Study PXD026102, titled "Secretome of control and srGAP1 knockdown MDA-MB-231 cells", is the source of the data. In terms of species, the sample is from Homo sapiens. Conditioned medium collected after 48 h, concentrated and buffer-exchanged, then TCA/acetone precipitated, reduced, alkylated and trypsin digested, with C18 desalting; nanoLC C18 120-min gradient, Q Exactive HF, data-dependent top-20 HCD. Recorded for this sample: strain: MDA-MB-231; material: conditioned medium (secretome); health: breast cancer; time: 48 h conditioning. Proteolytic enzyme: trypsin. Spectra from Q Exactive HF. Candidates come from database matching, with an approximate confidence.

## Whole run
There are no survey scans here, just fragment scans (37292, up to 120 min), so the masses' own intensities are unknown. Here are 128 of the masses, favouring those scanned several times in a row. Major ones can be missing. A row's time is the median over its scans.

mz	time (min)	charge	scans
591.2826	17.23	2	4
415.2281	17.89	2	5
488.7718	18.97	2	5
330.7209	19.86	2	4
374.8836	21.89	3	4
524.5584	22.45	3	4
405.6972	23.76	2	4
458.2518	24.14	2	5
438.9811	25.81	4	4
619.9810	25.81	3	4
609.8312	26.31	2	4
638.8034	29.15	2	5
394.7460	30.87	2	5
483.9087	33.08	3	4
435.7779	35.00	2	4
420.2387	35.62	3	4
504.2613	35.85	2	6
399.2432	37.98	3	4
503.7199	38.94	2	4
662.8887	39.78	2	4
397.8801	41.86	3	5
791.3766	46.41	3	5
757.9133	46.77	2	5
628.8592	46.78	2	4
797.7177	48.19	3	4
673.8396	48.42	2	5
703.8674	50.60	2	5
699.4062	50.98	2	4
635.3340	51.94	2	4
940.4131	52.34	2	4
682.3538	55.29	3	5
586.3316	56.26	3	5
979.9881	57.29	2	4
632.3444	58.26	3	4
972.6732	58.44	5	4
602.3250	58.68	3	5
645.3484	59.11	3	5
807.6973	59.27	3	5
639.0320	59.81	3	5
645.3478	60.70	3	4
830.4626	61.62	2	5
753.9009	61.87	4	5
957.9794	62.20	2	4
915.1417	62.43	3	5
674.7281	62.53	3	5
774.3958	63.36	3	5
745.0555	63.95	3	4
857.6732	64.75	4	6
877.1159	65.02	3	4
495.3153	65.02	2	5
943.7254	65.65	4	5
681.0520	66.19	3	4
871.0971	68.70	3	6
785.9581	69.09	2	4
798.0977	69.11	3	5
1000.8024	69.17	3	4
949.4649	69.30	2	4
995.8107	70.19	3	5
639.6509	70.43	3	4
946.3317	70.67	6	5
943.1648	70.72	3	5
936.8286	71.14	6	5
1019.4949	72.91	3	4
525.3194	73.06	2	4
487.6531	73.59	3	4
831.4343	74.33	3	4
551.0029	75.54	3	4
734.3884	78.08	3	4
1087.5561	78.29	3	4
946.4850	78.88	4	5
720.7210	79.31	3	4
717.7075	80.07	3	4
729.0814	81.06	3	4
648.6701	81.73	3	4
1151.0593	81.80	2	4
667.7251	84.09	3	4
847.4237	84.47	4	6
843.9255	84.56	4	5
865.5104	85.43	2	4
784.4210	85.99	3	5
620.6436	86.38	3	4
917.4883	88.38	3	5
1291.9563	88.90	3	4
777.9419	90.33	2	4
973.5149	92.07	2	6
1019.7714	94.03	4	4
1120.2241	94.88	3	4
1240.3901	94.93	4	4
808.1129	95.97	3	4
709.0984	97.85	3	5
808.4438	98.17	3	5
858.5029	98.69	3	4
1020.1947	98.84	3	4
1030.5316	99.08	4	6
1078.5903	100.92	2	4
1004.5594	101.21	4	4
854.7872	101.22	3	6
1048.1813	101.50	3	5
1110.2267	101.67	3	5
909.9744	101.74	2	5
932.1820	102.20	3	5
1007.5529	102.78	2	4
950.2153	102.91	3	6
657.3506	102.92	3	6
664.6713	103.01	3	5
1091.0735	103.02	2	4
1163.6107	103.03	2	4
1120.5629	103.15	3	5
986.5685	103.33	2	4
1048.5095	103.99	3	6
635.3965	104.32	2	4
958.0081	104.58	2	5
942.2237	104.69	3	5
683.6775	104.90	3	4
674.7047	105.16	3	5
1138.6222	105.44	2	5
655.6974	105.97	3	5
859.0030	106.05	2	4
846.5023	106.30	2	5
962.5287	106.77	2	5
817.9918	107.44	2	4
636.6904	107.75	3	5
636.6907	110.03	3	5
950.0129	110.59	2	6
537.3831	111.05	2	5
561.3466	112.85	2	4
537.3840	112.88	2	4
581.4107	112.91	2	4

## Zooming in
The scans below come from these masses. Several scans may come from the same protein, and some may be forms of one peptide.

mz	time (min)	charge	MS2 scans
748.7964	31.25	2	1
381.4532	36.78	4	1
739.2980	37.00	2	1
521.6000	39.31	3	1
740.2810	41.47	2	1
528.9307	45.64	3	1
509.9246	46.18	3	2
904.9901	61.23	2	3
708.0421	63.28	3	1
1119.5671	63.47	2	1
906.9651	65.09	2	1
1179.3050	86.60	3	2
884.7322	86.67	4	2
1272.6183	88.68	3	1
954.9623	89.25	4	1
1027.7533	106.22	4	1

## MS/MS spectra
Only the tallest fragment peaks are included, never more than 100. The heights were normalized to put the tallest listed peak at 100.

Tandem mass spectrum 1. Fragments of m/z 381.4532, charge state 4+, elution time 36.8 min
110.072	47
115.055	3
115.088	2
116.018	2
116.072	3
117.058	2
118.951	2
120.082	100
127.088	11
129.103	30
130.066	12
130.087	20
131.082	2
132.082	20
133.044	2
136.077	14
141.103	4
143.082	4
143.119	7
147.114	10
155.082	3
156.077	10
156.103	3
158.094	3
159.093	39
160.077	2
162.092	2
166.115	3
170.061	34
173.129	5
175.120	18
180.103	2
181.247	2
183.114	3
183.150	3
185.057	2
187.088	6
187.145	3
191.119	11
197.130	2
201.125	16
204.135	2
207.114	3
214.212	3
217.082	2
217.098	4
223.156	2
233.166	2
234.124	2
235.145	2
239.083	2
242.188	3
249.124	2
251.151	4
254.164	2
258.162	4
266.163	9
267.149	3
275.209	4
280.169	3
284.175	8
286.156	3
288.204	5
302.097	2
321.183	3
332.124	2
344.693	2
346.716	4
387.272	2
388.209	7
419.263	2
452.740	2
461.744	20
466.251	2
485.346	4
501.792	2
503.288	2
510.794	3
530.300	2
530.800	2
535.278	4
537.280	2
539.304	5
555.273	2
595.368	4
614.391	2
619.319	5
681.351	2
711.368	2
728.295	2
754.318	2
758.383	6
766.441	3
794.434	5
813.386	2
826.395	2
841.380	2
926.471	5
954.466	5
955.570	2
Ions assigned: 110.072 imm. H | 129.103 y1-H2O | 130.087 y1-NH3 | 133.044 imm. C(cam) | 147.114 y1 | 159.093 imm. W | 258.162 a2 | 266.163 y2-H2O | 267.149 y2-NH3 | 284.175 y2 | 286.156 b2 | 510.794 y8++ | 530.800 y9-NH3++ | 539.304 y9++ | 619.319 y10++
Sequence: VWC(cam)GPRPC(cam)LLHK
Probability correct: 0.90

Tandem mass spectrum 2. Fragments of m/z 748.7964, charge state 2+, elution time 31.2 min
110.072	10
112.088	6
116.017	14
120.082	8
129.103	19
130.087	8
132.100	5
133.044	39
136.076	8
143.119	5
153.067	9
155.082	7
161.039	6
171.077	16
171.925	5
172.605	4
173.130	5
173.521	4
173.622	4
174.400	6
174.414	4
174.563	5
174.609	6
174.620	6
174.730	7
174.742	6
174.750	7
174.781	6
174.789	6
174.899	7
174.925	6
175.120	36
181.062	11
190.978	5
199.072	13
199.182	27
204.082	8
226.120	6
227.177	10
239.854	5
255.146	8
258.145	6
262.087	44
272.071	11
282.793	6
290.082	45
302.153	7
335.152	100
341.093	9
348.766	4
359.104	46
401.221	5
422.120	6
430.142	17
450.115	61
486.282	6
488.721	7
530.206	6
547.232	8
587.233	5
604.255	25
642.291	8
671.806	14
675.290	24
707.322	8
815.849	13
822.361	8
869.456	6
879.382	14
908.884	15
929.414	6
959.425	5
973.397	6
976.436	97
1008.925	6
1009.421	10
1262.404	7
Ions assigned: 112.088 imm. R-NH3 | 120.082 imm. F | 133.044 a1 | 155.082 int(PG) | 175.120 y1 | 226.120 int(APG) | 262.087 a2 | 272.071 b2-H2O | 290.082 b2 | 302.153 int(PGF) | 335.152 y2 | 422.120 a3 | 430.142 int(GPDC(cam)) | 450.115 b3 | 488.721 y9++ | 530.206 y4-NH3 | 547.232 y4 | 587.233 y5-NH3 | 604.255 y5 | 675.290 y6 | 822.361 y7 | 879.382 y8 | 976.436 y9
Sequence: C(cam)EC(cam)APGFAGPDC(cam)R
Probability correct: 0.99

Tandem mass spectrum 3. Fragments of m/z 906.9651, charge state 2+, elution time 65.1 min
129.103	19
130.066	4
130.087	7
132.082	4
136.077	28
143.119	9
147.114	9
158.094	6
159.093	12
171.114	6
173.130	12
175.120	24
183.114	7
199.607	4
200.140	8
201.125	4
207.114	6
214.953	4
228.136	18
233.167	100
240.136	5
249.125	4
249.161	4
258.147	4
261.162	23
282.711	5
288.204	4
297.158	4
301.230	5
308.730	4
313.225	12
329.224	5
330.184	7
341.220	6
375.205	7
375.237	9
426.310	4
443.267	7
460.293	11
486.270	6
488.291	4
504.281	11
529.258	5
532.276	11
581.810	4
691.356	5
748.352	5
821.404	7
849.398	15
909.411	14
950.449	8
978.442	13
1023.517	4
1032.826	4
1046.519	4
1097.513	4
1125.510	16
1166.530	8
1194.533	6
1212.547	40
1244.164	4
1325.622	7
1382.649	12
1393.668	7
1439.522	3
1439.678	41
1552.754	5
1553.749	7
Ions assigned: 143.119 int(IG-CO) | 158.094 y1-NH3 | 171.114 int(IG) | 173.130 int(LS-CO) | 175.120 y1 | 183.114 int(LS-H2O) | 201.125 int(LS) | 228.136 int(IGG) | 233.167 a2 | 240.136 int(GLS-H2O) | 258.147 int(GLS) | 261.162 b2 | 288.204 y2 | 341.220 int(IGGL) | 375.205 int(FIGG) | 375.237 y3 | 460.293 a5 | 486.270 y4-H2O | 488.291 b5 | 504.281 y4 | 748.352 y6 | 849.398 y7 | 978.442 y8 | 1125.510 y9 | 1194.533 y10-H2O | 1212.547 y10 | 1325.622 y11 | 1382.649 y12 | 1439.678 y13 | 1552.754 y14 | 1553.749 y14 13C
Sequence: LFIGGLSFETT(fo)DESLR
Probability correct: 0.85

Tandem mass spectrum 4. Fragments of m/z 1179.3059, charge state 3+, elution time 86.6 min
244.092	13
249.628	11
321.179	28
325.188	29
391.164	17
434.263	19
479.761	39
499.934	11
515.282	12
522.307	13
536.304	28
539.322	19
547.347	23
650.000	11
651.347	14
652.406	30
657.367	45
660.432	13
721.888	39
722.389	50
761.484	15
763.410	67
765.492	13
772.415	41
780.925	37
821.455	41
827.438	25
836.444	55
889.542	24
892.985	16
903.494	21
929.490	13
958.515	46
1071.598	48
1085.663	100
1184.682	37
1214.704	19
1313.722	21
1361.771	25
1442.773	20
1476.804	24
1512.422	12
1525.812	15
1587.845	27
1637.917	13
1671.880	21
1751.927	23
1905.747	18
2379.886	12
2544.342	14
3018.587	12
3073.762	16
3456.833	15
Ions assigned: 244.092 int(QD) | 321.179 y3 | 325.188 int(PVQ) | 391.164 int(FQD) | 434.263 y4 | 479.761 b9++ | 536.304 b10++ | 539.322 int(PVQTL) | 547.347 y5 | 651.347 b6 | 652.406 int(PVQTLL) | 657.367 b12++ | 660.432 y6 | 721.888 b13++ | 722.389 b7 | 761.484 y7 | 763.410 b14-H2O++ | 772.415 b14++ | 821.455 b8 | 827.438 b15-H2O++ | 836.444 b15++ | 889.542 y8 | 892.985 b16++ | 958.515 b9 | 1071.598 b10 | 1085.663 y10 | 1184.682 b11 | 1214.704 y11 | 1313.722 b12 | 1361.771 y12 | 1442.773 b13 | 1476.804 y13 | 1525.812 b14-H2O | 1587.845 y14-NH3 | 1671.880 b15 | 1751.927 y15
Sequence: AISLEHAVHIIEETQLFQDFEPVQTLLLSSK
Probability correct: 0.98

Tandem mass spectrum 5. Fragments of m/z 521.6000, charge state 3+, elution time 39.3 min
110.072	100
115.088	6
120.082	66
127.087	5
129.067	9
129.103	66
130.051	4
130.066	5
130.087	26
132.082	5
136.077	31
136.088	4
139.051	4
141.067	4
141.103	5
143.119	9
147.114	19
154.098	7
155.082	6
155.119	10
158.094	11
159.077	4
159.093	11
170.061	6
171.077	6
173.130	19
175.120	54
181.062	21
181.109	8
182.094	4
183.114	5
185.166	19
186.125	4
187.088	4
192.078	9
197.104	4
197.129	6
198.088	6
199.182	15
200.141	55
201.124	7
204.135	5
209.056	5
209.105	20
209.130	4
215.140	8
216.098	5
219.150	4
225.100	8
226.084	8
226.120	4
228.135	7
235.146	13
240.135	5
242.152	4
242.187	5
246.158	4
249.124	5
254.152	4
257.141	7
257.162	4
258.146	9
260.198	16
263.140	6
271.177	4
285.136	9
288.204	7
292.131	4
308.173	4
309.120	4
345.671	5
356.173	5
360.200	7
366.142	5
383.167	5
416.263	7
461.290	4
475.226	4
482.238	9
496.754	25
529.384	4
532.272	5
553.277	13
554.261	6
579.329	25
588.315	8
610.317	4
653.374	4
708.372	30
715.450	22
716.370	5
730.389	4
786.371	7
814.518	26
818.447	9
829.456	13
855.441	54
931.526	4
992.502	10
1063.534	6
Ions assigned: 110.072 imm. H | 120.082 imm. F | 136.077 imm. Y | 141.067 int(TG-H2O) | 158.094 y1-NH3 | 159.077 int(TG) | 175.120 y1 | 181.109 int(AH-CO) | 198.088 int(NT-H2O) | 209.105 int(AH) | 216.098 int(NT) | 225.100 b2-H2O | 226.084 b2-NH3 | 228.135 int(GVA) | 240.135 int(TGV-H2O) | 242.152 int(QI) | 257.141 int(HF-CO) | 258.146 int(TGV) | 271.177 y2-NH3 | 285.136 int(HF) | 288.204 y2 | 292.131 int(YQ) | 308.173 int(VAH) | 345.671 b7-H2O++ | 356.173 int(AHF) | 383.167 b4-H2O | 416.263 y3 | 482.238 b5-H2O | 496.754 y7++ | 532.272 y8++ | 553.277 b6-H2O | 554.261 b6-NH3 | 579.329 y4 | 610.317 y10++ | 708.372 y5 | 855.441 y6 | 992.502 y7 | 1063.534 y8
Sequence: QNTGVAHFEYQIR
Probability correct: 0.99
Probably mixed in: IVLQIDNAR [z=2] - 246.158 y2 | 360.200 y3 | 475.226 y4 | 588.315 y5 | 716.370 y6 | 829.456 y7

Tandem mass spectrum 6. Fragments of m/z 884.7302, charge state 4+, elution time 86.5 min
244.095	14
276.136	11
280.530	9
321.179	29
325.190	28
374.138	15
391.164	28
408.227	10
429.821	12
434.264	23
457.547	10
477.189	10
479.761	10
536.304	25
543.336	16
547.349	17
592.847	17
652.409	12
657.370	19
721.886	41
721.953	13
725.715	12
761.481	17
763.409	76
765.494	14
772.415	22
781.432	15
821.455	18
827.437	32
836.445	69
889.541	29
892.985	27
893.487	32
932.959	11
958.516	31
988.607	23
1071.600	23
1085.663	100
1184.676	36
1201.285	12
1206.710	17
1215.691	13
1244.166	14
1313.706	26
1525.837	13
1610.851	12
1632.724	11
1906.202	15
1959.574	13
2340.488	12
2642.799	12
The same neutral mass as scan 4, in a different charge state and at about the same time. The peaks in common include scan 4's b15++, b16++, y3, y4, y5, y7, y8 and y10.
Ions assigned: 244.095 int(QD) | 276.136 int(FQ) | 321.179 y3 | 325.190 int(PVQ) | 391.164 int(FQD) | 434.264 y4 | 479.761 b9++ | 536.304 b10++ | 543.336 y10++ | 547.349 y5 | 592.847 b11++ | 652.409 int(PVQTLL) | 657.370 b12++ | 721.886 b13++ | 725.715 b19+++ | 761.481 y7 | 763.409 b14-H2O++ | 772.415 b14++ | 821.455 b8 | 827.437 b15-H2O++ | 836.445 b15++ | 889.541 y8 | 892.985 b16++ | 893.487 b16++ 13C | 958.516 b9 | 988.607 y9 | 1071.600 b10 | 1085.663 y10 | 1184.676 b11
Sequence: AISLEHAVHIIEETQLFQDFEPVQTLLLSSK
Probability correct: 0.99

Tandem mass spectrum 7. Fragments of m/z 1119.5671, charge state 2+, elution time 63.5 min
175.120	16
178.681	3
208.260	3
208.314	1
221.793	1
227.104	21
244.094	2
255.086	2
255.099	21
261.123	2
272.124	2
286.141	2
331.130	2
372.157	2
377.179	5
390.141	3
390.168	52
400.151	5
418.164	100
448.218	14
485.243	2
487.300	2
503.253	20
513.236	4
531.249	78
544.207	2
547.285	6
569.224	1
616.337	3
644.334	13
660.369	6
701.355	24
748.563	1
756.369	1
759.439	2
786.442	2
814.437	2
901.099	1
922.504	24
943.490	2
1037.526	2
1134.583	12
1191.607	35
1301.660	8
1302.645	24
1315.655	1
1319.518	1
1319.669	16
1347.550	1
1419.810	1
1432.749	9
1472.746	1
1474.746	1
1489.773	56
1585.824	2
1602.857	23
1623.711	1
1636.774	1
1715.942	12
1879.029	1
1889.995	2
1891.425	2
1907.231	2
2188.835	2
Ions assigned: -
Sequence: none found

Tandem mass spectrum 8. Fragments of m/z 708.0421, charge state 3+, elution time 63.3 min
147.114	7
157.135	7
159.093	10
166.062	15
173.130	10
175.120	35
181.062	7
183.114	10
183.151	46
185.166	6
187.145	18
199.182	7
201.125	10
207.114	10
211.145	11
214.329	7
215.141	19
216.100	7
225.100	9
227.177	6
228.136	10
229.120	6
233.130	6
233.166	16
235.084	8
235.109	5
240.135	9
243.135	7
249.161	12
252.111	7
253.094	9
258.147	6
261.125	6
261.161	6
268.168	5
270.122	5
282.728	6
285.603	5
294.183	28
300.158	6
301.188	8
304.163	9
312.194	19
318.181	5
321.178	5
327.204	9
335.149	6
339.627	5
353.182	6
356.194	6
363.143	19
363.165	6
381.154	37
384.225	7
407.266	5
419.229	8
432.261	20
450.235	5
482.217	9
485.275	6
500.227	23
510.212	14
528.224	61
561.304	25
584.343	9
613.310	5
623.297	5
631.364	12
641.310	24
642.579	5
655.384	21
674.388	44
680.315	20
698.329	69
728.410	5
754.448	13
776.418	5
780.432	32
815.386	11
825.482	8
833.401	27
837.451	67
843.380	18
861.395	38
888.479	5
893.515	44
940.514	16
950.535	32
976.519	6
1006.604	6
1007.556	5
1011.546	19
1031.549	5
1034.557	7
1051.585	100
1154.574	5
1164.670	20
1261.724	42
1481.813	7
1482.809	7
Ions assigned: 166.062 b1 | 175.120 y1 | 183.151 int(PI-CO) | 187.145 int(IT-CO) | 211.145 int(PI) | 215.141 int(IT) | 216.100 int(SQ) | 225.100 a2 | 233.130 int(YP-CO) | 233.166 int(FI-CO) | 235.084 b2-H2O | 240.135 int(EK-H2O) | 243.135 int(LE) | 253.094 b2 | 258.147 int(EK) | 261.125 int(YP) | 261.161 int(FI) | 294.183 int(PIT-H2O) | 304.163 y2 | 312.194 int(PIT) | 318.181 int(FIG) | 363.143 b3-H2O | 381.154 b3 | 419.229 y6++ | 432.261 y3 | 500.227 a4 | 510.212 b4-H2O | 528.224 b4 | 561.304 y4 | 613.310 a5 | 623.297 b5-H2O | 631.364 y10++ | 641.310 b5 | 674.388 y5 | 680.315 b6-H2O | 698.329 b6 | 833.401 a7 | 837.451 y6 | 843.380 b7-H2O | 861.395 b7 | 950.535 y7 | 1034.557 y8-NH3 | 1051.585 y8 | 1154.574 b10-H2O | 1164.670 y9 | 1261.724 y10 | 1481.813 y12 | 1482.809 y12 13C
Sequence: (fo)-HSQFIGYPITLYLEKER
Probability correct: 0.65
Competing matches: (fo)-HSQFLGYPITLYLEKER, 0.20

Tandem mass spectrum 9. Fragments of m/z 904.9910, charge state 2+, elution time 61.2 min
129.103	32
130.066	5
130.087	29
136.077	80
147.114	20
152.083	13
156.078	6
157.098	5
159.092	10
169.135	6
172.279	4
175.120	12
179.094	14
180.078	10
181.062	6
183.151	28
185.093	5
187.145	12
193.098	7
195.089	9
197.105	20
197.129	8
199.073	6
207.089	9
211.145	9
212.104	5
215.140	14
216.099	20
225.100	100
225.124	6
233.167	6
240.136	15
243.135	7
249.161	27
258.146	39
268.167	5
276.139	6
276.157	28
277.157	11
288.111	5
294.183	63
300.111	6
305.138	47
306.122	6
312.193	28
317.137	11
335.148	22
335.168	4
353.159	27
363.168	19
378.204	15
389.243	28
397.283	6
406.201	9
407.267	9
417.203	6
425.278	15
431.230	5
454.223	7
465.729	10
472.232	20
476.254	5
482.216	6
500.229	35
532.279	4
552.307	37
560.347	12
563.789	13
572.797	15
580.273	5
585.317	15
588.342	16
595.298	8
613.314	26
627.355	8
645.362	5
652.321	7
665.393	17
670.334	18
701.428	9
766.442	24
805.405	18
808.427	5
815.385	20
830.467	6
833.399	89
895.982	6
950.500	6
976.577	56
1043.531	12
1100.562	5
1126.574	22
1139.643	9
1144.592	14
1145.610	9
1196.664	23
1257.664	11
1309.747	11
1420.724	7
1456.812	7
Ions assigned: 129.103 y1-H2O | 130.087 y1-NH3 | 136.077 imm. Y | 147.114 y1 | 183.151 int(PI-CO) | 187.145 int(IT-CO) | 197.105 a2 | 197.129 int(IT-H2O) | 207.089 b2-H2O | 211.145 int(PI) | 215.140 int(IT) | 216.099 int(SQ) | 225.100 b2 | 225.124 int(LE-H2O) | 243.135 int(LE) | 249.161 int(LY-CO) | 258.146 y2-H2O | 276.139 int(QF) | 276.157 y2 | 277.157 int(LY) | 294.183 int(PIT-H2O) | 312.193 int(PIT) | 335.148 b3-H2O | 353.159 b3 | 363.168 int(SQF) | 378.204 int(TLY) | 389.243 y3 | 406.201 int(YLE) | 417.203 b7++ | 425.278 int(PITL) | 431.230 int(IGYP) | 465.729 b8++ | 472.232 a4 | 476.254 int(SQFI) | 482.216 b4-H2O | 500.229 b4 | 552.307 y4 | 563.789 b10-H2O++ | 572.797 b10++ | 585.317 a5 | 588.342 int(PITLY) | 595.298 b5-H2O | 613.314 b5 | 652.321 b6-H2O | 665.393 y5 | 670.334 b6 | 701.428 int(PITLYL) | 766.442 y6 | 805.405 a7 | 815.385 b7-H2O | 833.399 b7 | 895.982 p-H2O++ | 976.577 y8 | 1043.531 b9 | 1126.574 b10-H2O | 1139.643 y9 | 1144.592 b10 | 1196.664 y10 | 1257.664 b11 | 1309.747 y11 | 1420.724 b12 | 1456.812 y12
Sequence: HSQFIGYPITLYLEK
Probability correct: 0.50
Competing matches: HSQFLGYPITLYLEK, 0.50

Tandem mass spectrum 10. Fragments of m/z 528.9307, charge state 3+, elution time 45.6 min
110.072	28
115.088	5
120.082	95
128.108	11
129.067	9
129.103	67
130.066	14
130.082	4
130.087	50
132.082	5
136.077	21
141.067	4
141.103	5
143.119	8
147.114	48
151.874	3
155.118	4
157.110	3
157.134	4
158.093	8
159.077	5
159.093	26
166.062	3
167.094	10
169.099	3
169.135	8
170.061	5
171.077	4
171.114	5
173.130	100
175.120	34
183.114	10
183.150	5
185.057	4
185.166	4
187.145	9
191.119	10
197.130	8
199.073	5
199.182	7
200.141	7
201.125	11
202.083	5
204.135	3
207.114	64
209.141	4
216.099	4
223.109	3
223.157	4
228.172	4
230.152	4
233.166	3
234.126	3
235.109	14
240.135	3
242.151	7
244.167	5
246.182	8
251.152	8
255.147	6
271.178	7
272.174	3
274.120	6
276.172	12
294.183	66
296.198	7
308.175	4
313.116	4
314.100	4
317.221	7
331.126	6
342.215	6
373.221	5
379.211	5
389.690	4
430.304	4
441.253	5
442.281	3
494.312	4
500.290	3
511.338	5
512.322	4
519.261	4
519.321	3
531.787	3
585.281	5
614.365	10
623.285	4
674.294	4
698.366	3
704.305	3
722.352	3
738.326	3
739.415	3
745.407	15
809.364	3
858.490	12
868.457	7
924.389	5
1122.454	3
Ions assigned: 110.072 imm. H | 129.103 y1-H2O | 130.087 y1-NH3 | 147.114 y1 | 159.093 imm. W | 173.130 a2 | 183.114 b2-H2O | 201.125 b2 | 228.172 y2-H2O | 246.182 y2 | 313.116 int(TND-H2O) | 317.221 y3 | 331.126 int(TND) | 379.211 int(H(cam)LA) | 430.304 y4 | 519.261 y8-NH3++ | 585.281 y9++ | 739.415 y6 | 868.457 y7
Sequence: SLTNDWEDH(cam)LAVK
Probability correct: 0.60
Competing matches: SLTNDWED(cam)HLAVK, 0.10

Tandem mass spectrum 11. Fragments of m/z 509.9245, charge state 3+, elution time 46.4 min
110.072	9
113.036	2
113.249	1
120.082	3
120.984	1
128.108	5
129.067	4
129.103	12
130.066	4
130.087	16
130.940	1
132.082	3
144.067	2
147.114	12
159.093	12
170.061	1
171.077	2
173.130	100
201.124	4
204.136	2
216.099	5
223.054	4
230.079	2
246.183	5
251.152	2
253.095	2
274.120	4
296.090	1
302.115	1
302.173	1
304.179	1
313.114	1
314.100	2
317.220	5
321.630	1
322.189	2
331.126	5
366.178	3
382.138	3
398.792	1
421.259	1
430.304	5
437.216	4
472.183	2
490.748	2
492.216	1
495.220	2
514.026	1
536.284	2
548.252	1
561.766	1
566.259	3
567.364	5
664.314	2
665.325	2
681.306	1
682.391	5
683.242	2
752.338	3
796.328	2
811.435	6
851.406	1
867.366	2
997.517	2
Ions assigned: 110.072 imm. H | 129.103 y1-H2O | 130.087 y1-NH3 | 147.114 y1 | 159.093 imm. W | 173.130 a2 | 201.124 b2 | 216.099 int(TN) | 230.079 int(ND) | 246.183 y2 | 251.152 int(HL) | 253.095 int(DH) | 274.120 int(DW-CO) | 302.115 int(DW) | 302.173 b3 | 313.114 int(TND-H2O) | 317.220 y3 | 322.189 int(HLA) | 331.126 int(TND) | 366.178 int(DHL) | 382.138 int(EDH) | 421.259 int(HLAV) | 430.304 y4 | 437.216 int(DHLA) | 490.748 y8-NH3++ | 495.220 int(EDHL) | 567.364 y5 | 664.314 y11++ | 682.391 y6 | 811.435 y7 | 997.517 y8
Sequence: SLTNDWEDHLAVK
Probability correct: 0.99

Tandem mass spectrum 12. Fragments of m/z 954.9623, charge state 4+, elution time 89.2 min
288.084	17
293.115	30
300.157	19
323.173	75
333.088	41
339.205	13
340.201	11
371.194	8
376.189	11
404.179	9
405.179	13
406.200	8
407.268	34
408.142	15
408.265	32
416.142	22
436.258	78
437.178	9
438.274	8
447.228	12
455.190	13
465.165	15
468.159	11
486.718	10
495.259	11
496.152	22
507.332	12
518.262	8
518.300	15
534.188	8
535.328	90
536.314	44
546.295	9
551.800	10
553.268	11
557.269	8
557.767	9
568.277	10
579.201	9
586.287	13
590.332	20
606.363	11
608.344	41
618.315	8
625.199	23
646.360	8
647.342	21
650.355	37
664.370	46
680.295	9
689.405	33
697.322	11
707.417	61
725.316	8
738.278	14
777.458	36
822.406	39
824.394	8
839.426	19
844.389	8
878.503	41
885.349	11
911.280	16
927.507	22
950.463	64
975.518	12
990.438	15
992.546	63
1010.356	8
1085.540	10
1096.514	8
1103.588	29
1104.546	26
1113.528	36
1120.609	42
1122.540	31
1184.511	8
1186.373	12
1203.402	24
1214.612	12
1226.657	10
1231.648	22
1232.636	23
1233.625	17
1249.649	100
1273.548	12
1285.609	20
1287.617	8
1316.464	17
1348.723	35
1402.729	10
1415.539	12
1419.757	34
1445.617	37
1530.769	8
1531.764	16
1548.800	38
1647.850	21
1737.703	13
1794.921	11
Ions assigned: 288.084 int(N(deam)GD) | 293.115 int(YE) | 300.157 int(VEA) | 323.173 int(PPQ) | 333.088 int(C(cam)GD) | 339.205 int(PQI) | 371.194 int(LQE) | 376.189 int(FVE) | 405.179 int(QEF) | 406.200 int(YEL) | 407.268 y3 | 408.142 int(DYE) | 416.142 int(N(deam)GDQ) | 436.258 int(PPQI) | 438.274 int(PQIV) | 447.228 int(FVEA) | 465.165 int(GDYE) | 495.259 b5 | 496.152 int(YC(cam)GD) | 518.262 int(LQEF) | 518.300 y4-H2O | 535.328 int(PPQIV) | 536.314 y4 | 551.800 y9-H2O++ | 553.268 int(YELF) | 590.332 b6-H2O | 608.344 b6 | 646.360 y5-H2O | 647.342 y5-NH3 | 650.355 int(PPQIVN(deam)) | 664.370 y5 | 689.405 b7-H2O | 707.417 b7 | 777.458 y6 | 878.503 y7 | 950.463 p-H2O++++ | 975.518 y8-NH3 | 992.546 y8 | 1103.588 y9-NH3 | 1104.546 b11-H2O | 1120.609 y9 | 1122.540 b11 | 1231.648 y10-H2O | 1232.636 y10-NH3 | 1249.649 y10 | 1285.609 b12 | 1348.723 y11 | 1402.729 y12-NH3 | 1419.757 y12 | 1530.769 y13-H2O | 1531.764 y13-NH3 | 1548.800 y13 | 1647.850 y14 | 1794.921 y15
Sequence: ATPPQIVN(deam)GDQYC(cam)GDYELFVEAVEQNTLQEFLK
Probability correct: 0.90

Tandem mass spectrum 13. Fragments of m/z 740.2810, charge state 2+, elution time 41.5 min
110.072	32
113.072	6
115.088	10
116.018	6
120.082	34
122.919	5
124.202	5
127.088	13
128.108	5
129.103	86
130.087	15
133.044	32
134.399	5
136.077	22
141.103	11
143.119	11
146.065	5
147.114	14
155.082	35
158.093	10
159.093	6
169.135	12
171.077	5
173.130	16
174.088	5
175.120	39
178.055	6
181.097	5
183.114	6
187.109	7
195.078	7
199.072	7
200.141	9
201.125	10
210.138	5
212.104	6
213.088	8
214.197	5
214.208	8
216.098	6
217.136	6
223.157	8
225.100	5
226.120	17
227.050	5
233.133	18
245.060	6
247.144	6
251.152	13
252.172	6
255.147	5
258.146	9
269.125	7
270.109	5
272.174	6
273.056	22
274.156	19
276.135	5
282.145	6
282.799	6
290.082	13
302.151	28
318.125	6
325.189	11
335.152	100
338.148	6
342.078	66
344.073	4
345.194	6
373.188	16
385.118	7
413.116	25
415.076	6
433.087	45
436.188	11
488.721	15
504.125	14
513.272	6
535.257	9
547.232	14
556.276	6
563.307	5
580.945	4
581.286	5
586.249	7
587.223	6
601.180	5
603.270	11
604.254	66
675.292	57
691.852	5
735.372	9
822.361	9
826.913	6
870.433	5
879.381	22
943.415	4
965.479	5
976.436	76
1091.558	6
Compared with scan 2, this peptide measures about 17.03 Da lighter. Recurring here: scan 2's y2, y4, y5, y6, y7, y8, y9 and y9++. Shifted by that mass: that scan's b2 to 273.056, b3 to 433.087.
Ions assigned: 116.018 a1 | 120.082 imm. F | 133.044 imm. C(cam) | 158.093 y1-NH3 | 175.120 y1 | 226.120 int(APG) | 245.060 a2 | 270.109 int(GPD) | 273.056 b2 | 276.135 int(GFA) | 302.151 int(PGF) | 318.125 y2-NH3 | 335.152 y2 | 338.148 y6++ | 373.188 int(APGF) | 415.076 b3-H2O | 433.087 b3 | 488.721 y9++ | 504.125 b4 | 547.232 y4 | 586.249 y5-H2O | 587.223 y5-NH3 | 601.180 b5 | 604.254 y5 | 675.292 y6 | 822.361 y7 | 879.381 y8 | 976.436 y9
Sequence: C(pyrocam)EC(cam)APGFAGPDC(cam)R
Probability correct: 0.75

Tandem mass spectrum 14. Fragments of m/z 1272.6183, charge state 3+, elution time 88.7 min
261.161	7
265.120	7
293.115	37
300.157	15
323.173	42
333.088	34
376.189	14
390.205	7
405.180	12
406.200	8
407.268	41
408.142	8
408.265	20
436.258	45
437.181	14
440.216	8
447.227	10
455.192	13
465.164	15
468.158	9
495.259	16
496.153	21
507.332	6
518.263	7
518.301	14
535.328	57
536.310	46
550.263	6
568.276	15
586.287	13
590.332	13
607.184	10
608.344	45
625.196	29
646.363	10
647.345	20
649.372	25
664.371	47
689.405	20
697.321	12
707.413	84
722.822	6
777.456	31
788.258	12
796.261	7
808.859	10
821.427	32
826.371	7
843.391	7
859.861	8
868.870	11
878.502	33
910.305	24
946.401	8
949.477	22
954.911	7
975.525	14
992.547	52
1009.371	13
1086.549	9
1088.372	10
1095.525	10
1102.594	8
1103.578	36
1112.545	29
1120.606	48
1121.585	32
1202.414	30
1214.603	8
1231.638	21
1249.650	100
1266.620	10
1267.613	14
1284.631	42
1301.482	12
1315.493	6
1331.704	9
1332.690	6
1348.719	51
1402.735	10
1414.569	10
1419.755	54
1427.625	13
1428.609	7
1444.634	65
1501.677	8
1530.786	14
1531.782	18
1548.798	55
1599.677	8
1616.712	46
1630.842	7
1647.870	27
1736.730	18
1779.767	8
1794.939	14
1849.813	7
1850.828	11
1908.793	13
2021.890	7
Against scan 12, this peptide measures about 0.99 Da lighter. Recurring here: that scan's y8, y9, y10, y11, y12, y13, y14 and y15. Shifted by that mass: scan 12's b12 to 1284.631.
Ions assigned: 261.161 int(LF) | 265.120 int(YE-CO) | 293.115 int(YE) | 300.157 int(VEA) | 323.173 int(PPQ) | 333.088 int(C(cam)GD) | 376.189 int(FVE) | 390.205 int(ELF) | 405.180 int(QEF) | 406.200 int(YEL) | 407.268 y3 | 408.142 int(DYE) | 436.258 int(PPQI) | 447.227 int(FVEA) | 465.164 int(GDYE) | 495.259 b5 | 496.153 int(YC(cam)GD) | 518.263 int(LQEF) | 518.301 y4-H2O | 535.328 int(PPQIV) | 536.310 y4 | 590.332 b6-H2O | 608.344 b6 | 646.363 y5-H2O | 647.345 y5-NH3 | 649.372 int(PPQIVN) | 664.371 y5 | 689.405 b7-H2O | 707.413 b7 | 777.456 y6 | 878.502 y7 | 975.525 y8-NH3 | 992.547 y8 | 1102.594 y9-H2O | 1103.578 y9-NH3 | 1120.606 y9 | 1231.638 y10-H2O | 1249.650 y10 | 1266.620 y21++ | 1267.613 b12-NH3 | 1284.631 b12 | 1348.719 y11 | 1402.735 y12-NH3 | 1419.755 y12 | 1427.625 b13-NH3 | 1501.677 b14 | 1530.786 y13-H2O | 1531.782 y13-NH3 | 1548.798 y13 | 1599.677 b15-NH3 | 1616.712 b15 | 1630.842 y14-NH3 | 1647.870 y14 | 1779.767 b16 | 1794.939 y15 | 2021.890 b18
Sequence: ATPPQIVNGDQYC(cam)GDYELFVEAVEQNTLQEFLK
Probability correct: 0.99

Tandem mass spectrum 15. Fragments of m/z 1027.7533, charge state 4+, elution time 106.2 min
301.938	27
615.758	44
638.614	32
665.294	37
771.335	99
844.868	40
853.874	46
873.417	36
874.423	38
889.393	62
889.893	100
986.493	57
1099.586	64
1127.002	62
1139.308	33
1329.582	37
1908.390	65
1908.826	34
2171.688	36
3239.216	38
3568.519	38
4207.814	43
Ions assigned: -
Sequence: no peptide assigned

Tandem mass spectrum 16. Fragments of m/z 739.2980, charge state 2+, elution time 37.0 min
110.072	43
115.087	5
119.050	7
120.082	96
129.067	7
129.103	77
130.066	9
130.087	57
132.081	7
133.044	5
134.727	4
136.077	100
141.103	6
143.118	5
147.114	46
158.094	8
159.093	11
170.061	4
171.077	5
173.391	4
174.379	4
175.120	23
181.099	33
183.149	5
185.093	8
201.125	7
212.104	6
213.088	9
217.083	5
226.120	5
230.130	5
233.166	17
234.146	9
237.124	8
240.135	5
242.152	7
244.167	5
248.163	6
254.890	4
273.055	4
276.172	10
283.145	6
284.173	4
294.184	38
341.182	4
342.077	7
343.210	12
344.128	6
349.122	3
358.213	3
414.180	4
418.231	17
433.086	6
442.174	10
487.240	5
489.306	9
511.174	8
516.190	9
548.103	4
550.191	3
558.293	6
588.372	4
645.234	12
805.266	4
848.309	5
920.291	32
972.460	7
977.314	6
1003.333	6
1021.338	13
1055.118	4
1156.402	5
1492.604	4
Ions assigned: 120.082 imm. F | 129.103 y1-H2O | 130.087 y1-NH3 | 133.044 imm. C(cam) | 136.077 imm. Y | 147.114 y1 | 217.083 int(DT) | 276.172 y2-H2O | 294.184 y2 | 511.174 b8++ | 516.190 b4 | 558.293 y4 | 645.234 b5 | 805.266 b6 | 920.291 b7 | 1003.333 b8-H2O | 1021.338 b8
Sequence: C(pyrocam)TRDEC(cam)DTYFK
Probability correct: 0.70

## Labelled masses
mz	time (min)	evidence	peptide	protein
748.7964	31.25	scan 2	C(cam)EC(cam)APGFAGPDC(cam)R	JAG1 (or a close relative)
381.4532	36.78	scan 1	VWC(cam)GPRPC(cam)LLHK	JAG1
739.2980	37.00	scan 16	C(pyrocam)TRDEC(cam)DTYFK (uncertain)	JAG1, if the peptide is right
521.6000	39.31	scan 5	QNTGVAHFEYQIR	JAG1
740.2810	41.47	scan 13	C(pyrocam)EC(cam)APGFAGPDC(cam)R (uncertain)	JAG1 (or a close relative), if the peptide is right
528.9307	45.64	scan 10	SLTNDWEDH(cam)LAVK (uncertain)	HSP90AB1 (or a close relative), if the peptide is right
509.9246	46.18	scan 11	SLTNDWEDHLAVK	HSP90AB1 (or a close relative)
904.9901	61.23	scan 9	HSQFIGYPITLYLEK (I or L uncertain)	HSP90AB1 (or a close relative)
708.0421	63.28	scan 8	(fo)-HSQFIGYPITLYLEKER (I or L uncertain)	HSP90AB1 (or a close relative)
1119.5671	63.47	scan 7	unlabelled	-
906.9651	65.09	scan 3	LFIGGLSFETT(fo)DESLR	HNRNPA1 (or a close relative)
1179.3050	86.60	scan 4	AISLEHAVHIIEETQLFQDFEPVQTLLLSSK	SEMA4D
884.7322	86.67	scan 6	AISLEHAVHIIEETQLFQDFEPVQTLLLSSK	SEMA4D
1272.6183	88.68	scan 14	ATPPQIVNGDQYC(cam)GDYELFVEAVEQNTLQEFLK	SH3BGRL3
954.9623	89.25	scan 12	ATPPQIVN(deam)GDQYC(cam)GDYELFVEAVEQNTLQEFLK	SH3BGRL3
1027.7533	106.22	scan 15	unlabelled	-

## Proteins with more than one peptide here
- Scans 1, 2 and 5: 3 peptides of Protein jagged-1 (JAG1, P78504). These scans cover residues 172-184, 806-818 and 895-906 of its 1218 residues. 1 of the peptides could also come from a close relative. Scans 13 and 16 may belong here too.
- Scans 8, 9 and 11: 3 peptides of Heat shock protein HSP 90-beta (HSP90AB1, P08238). These scans cover residues 205-221 and 307-319 of its 724 residues. Each could also come from a close relative. Scan 10 may belong here too.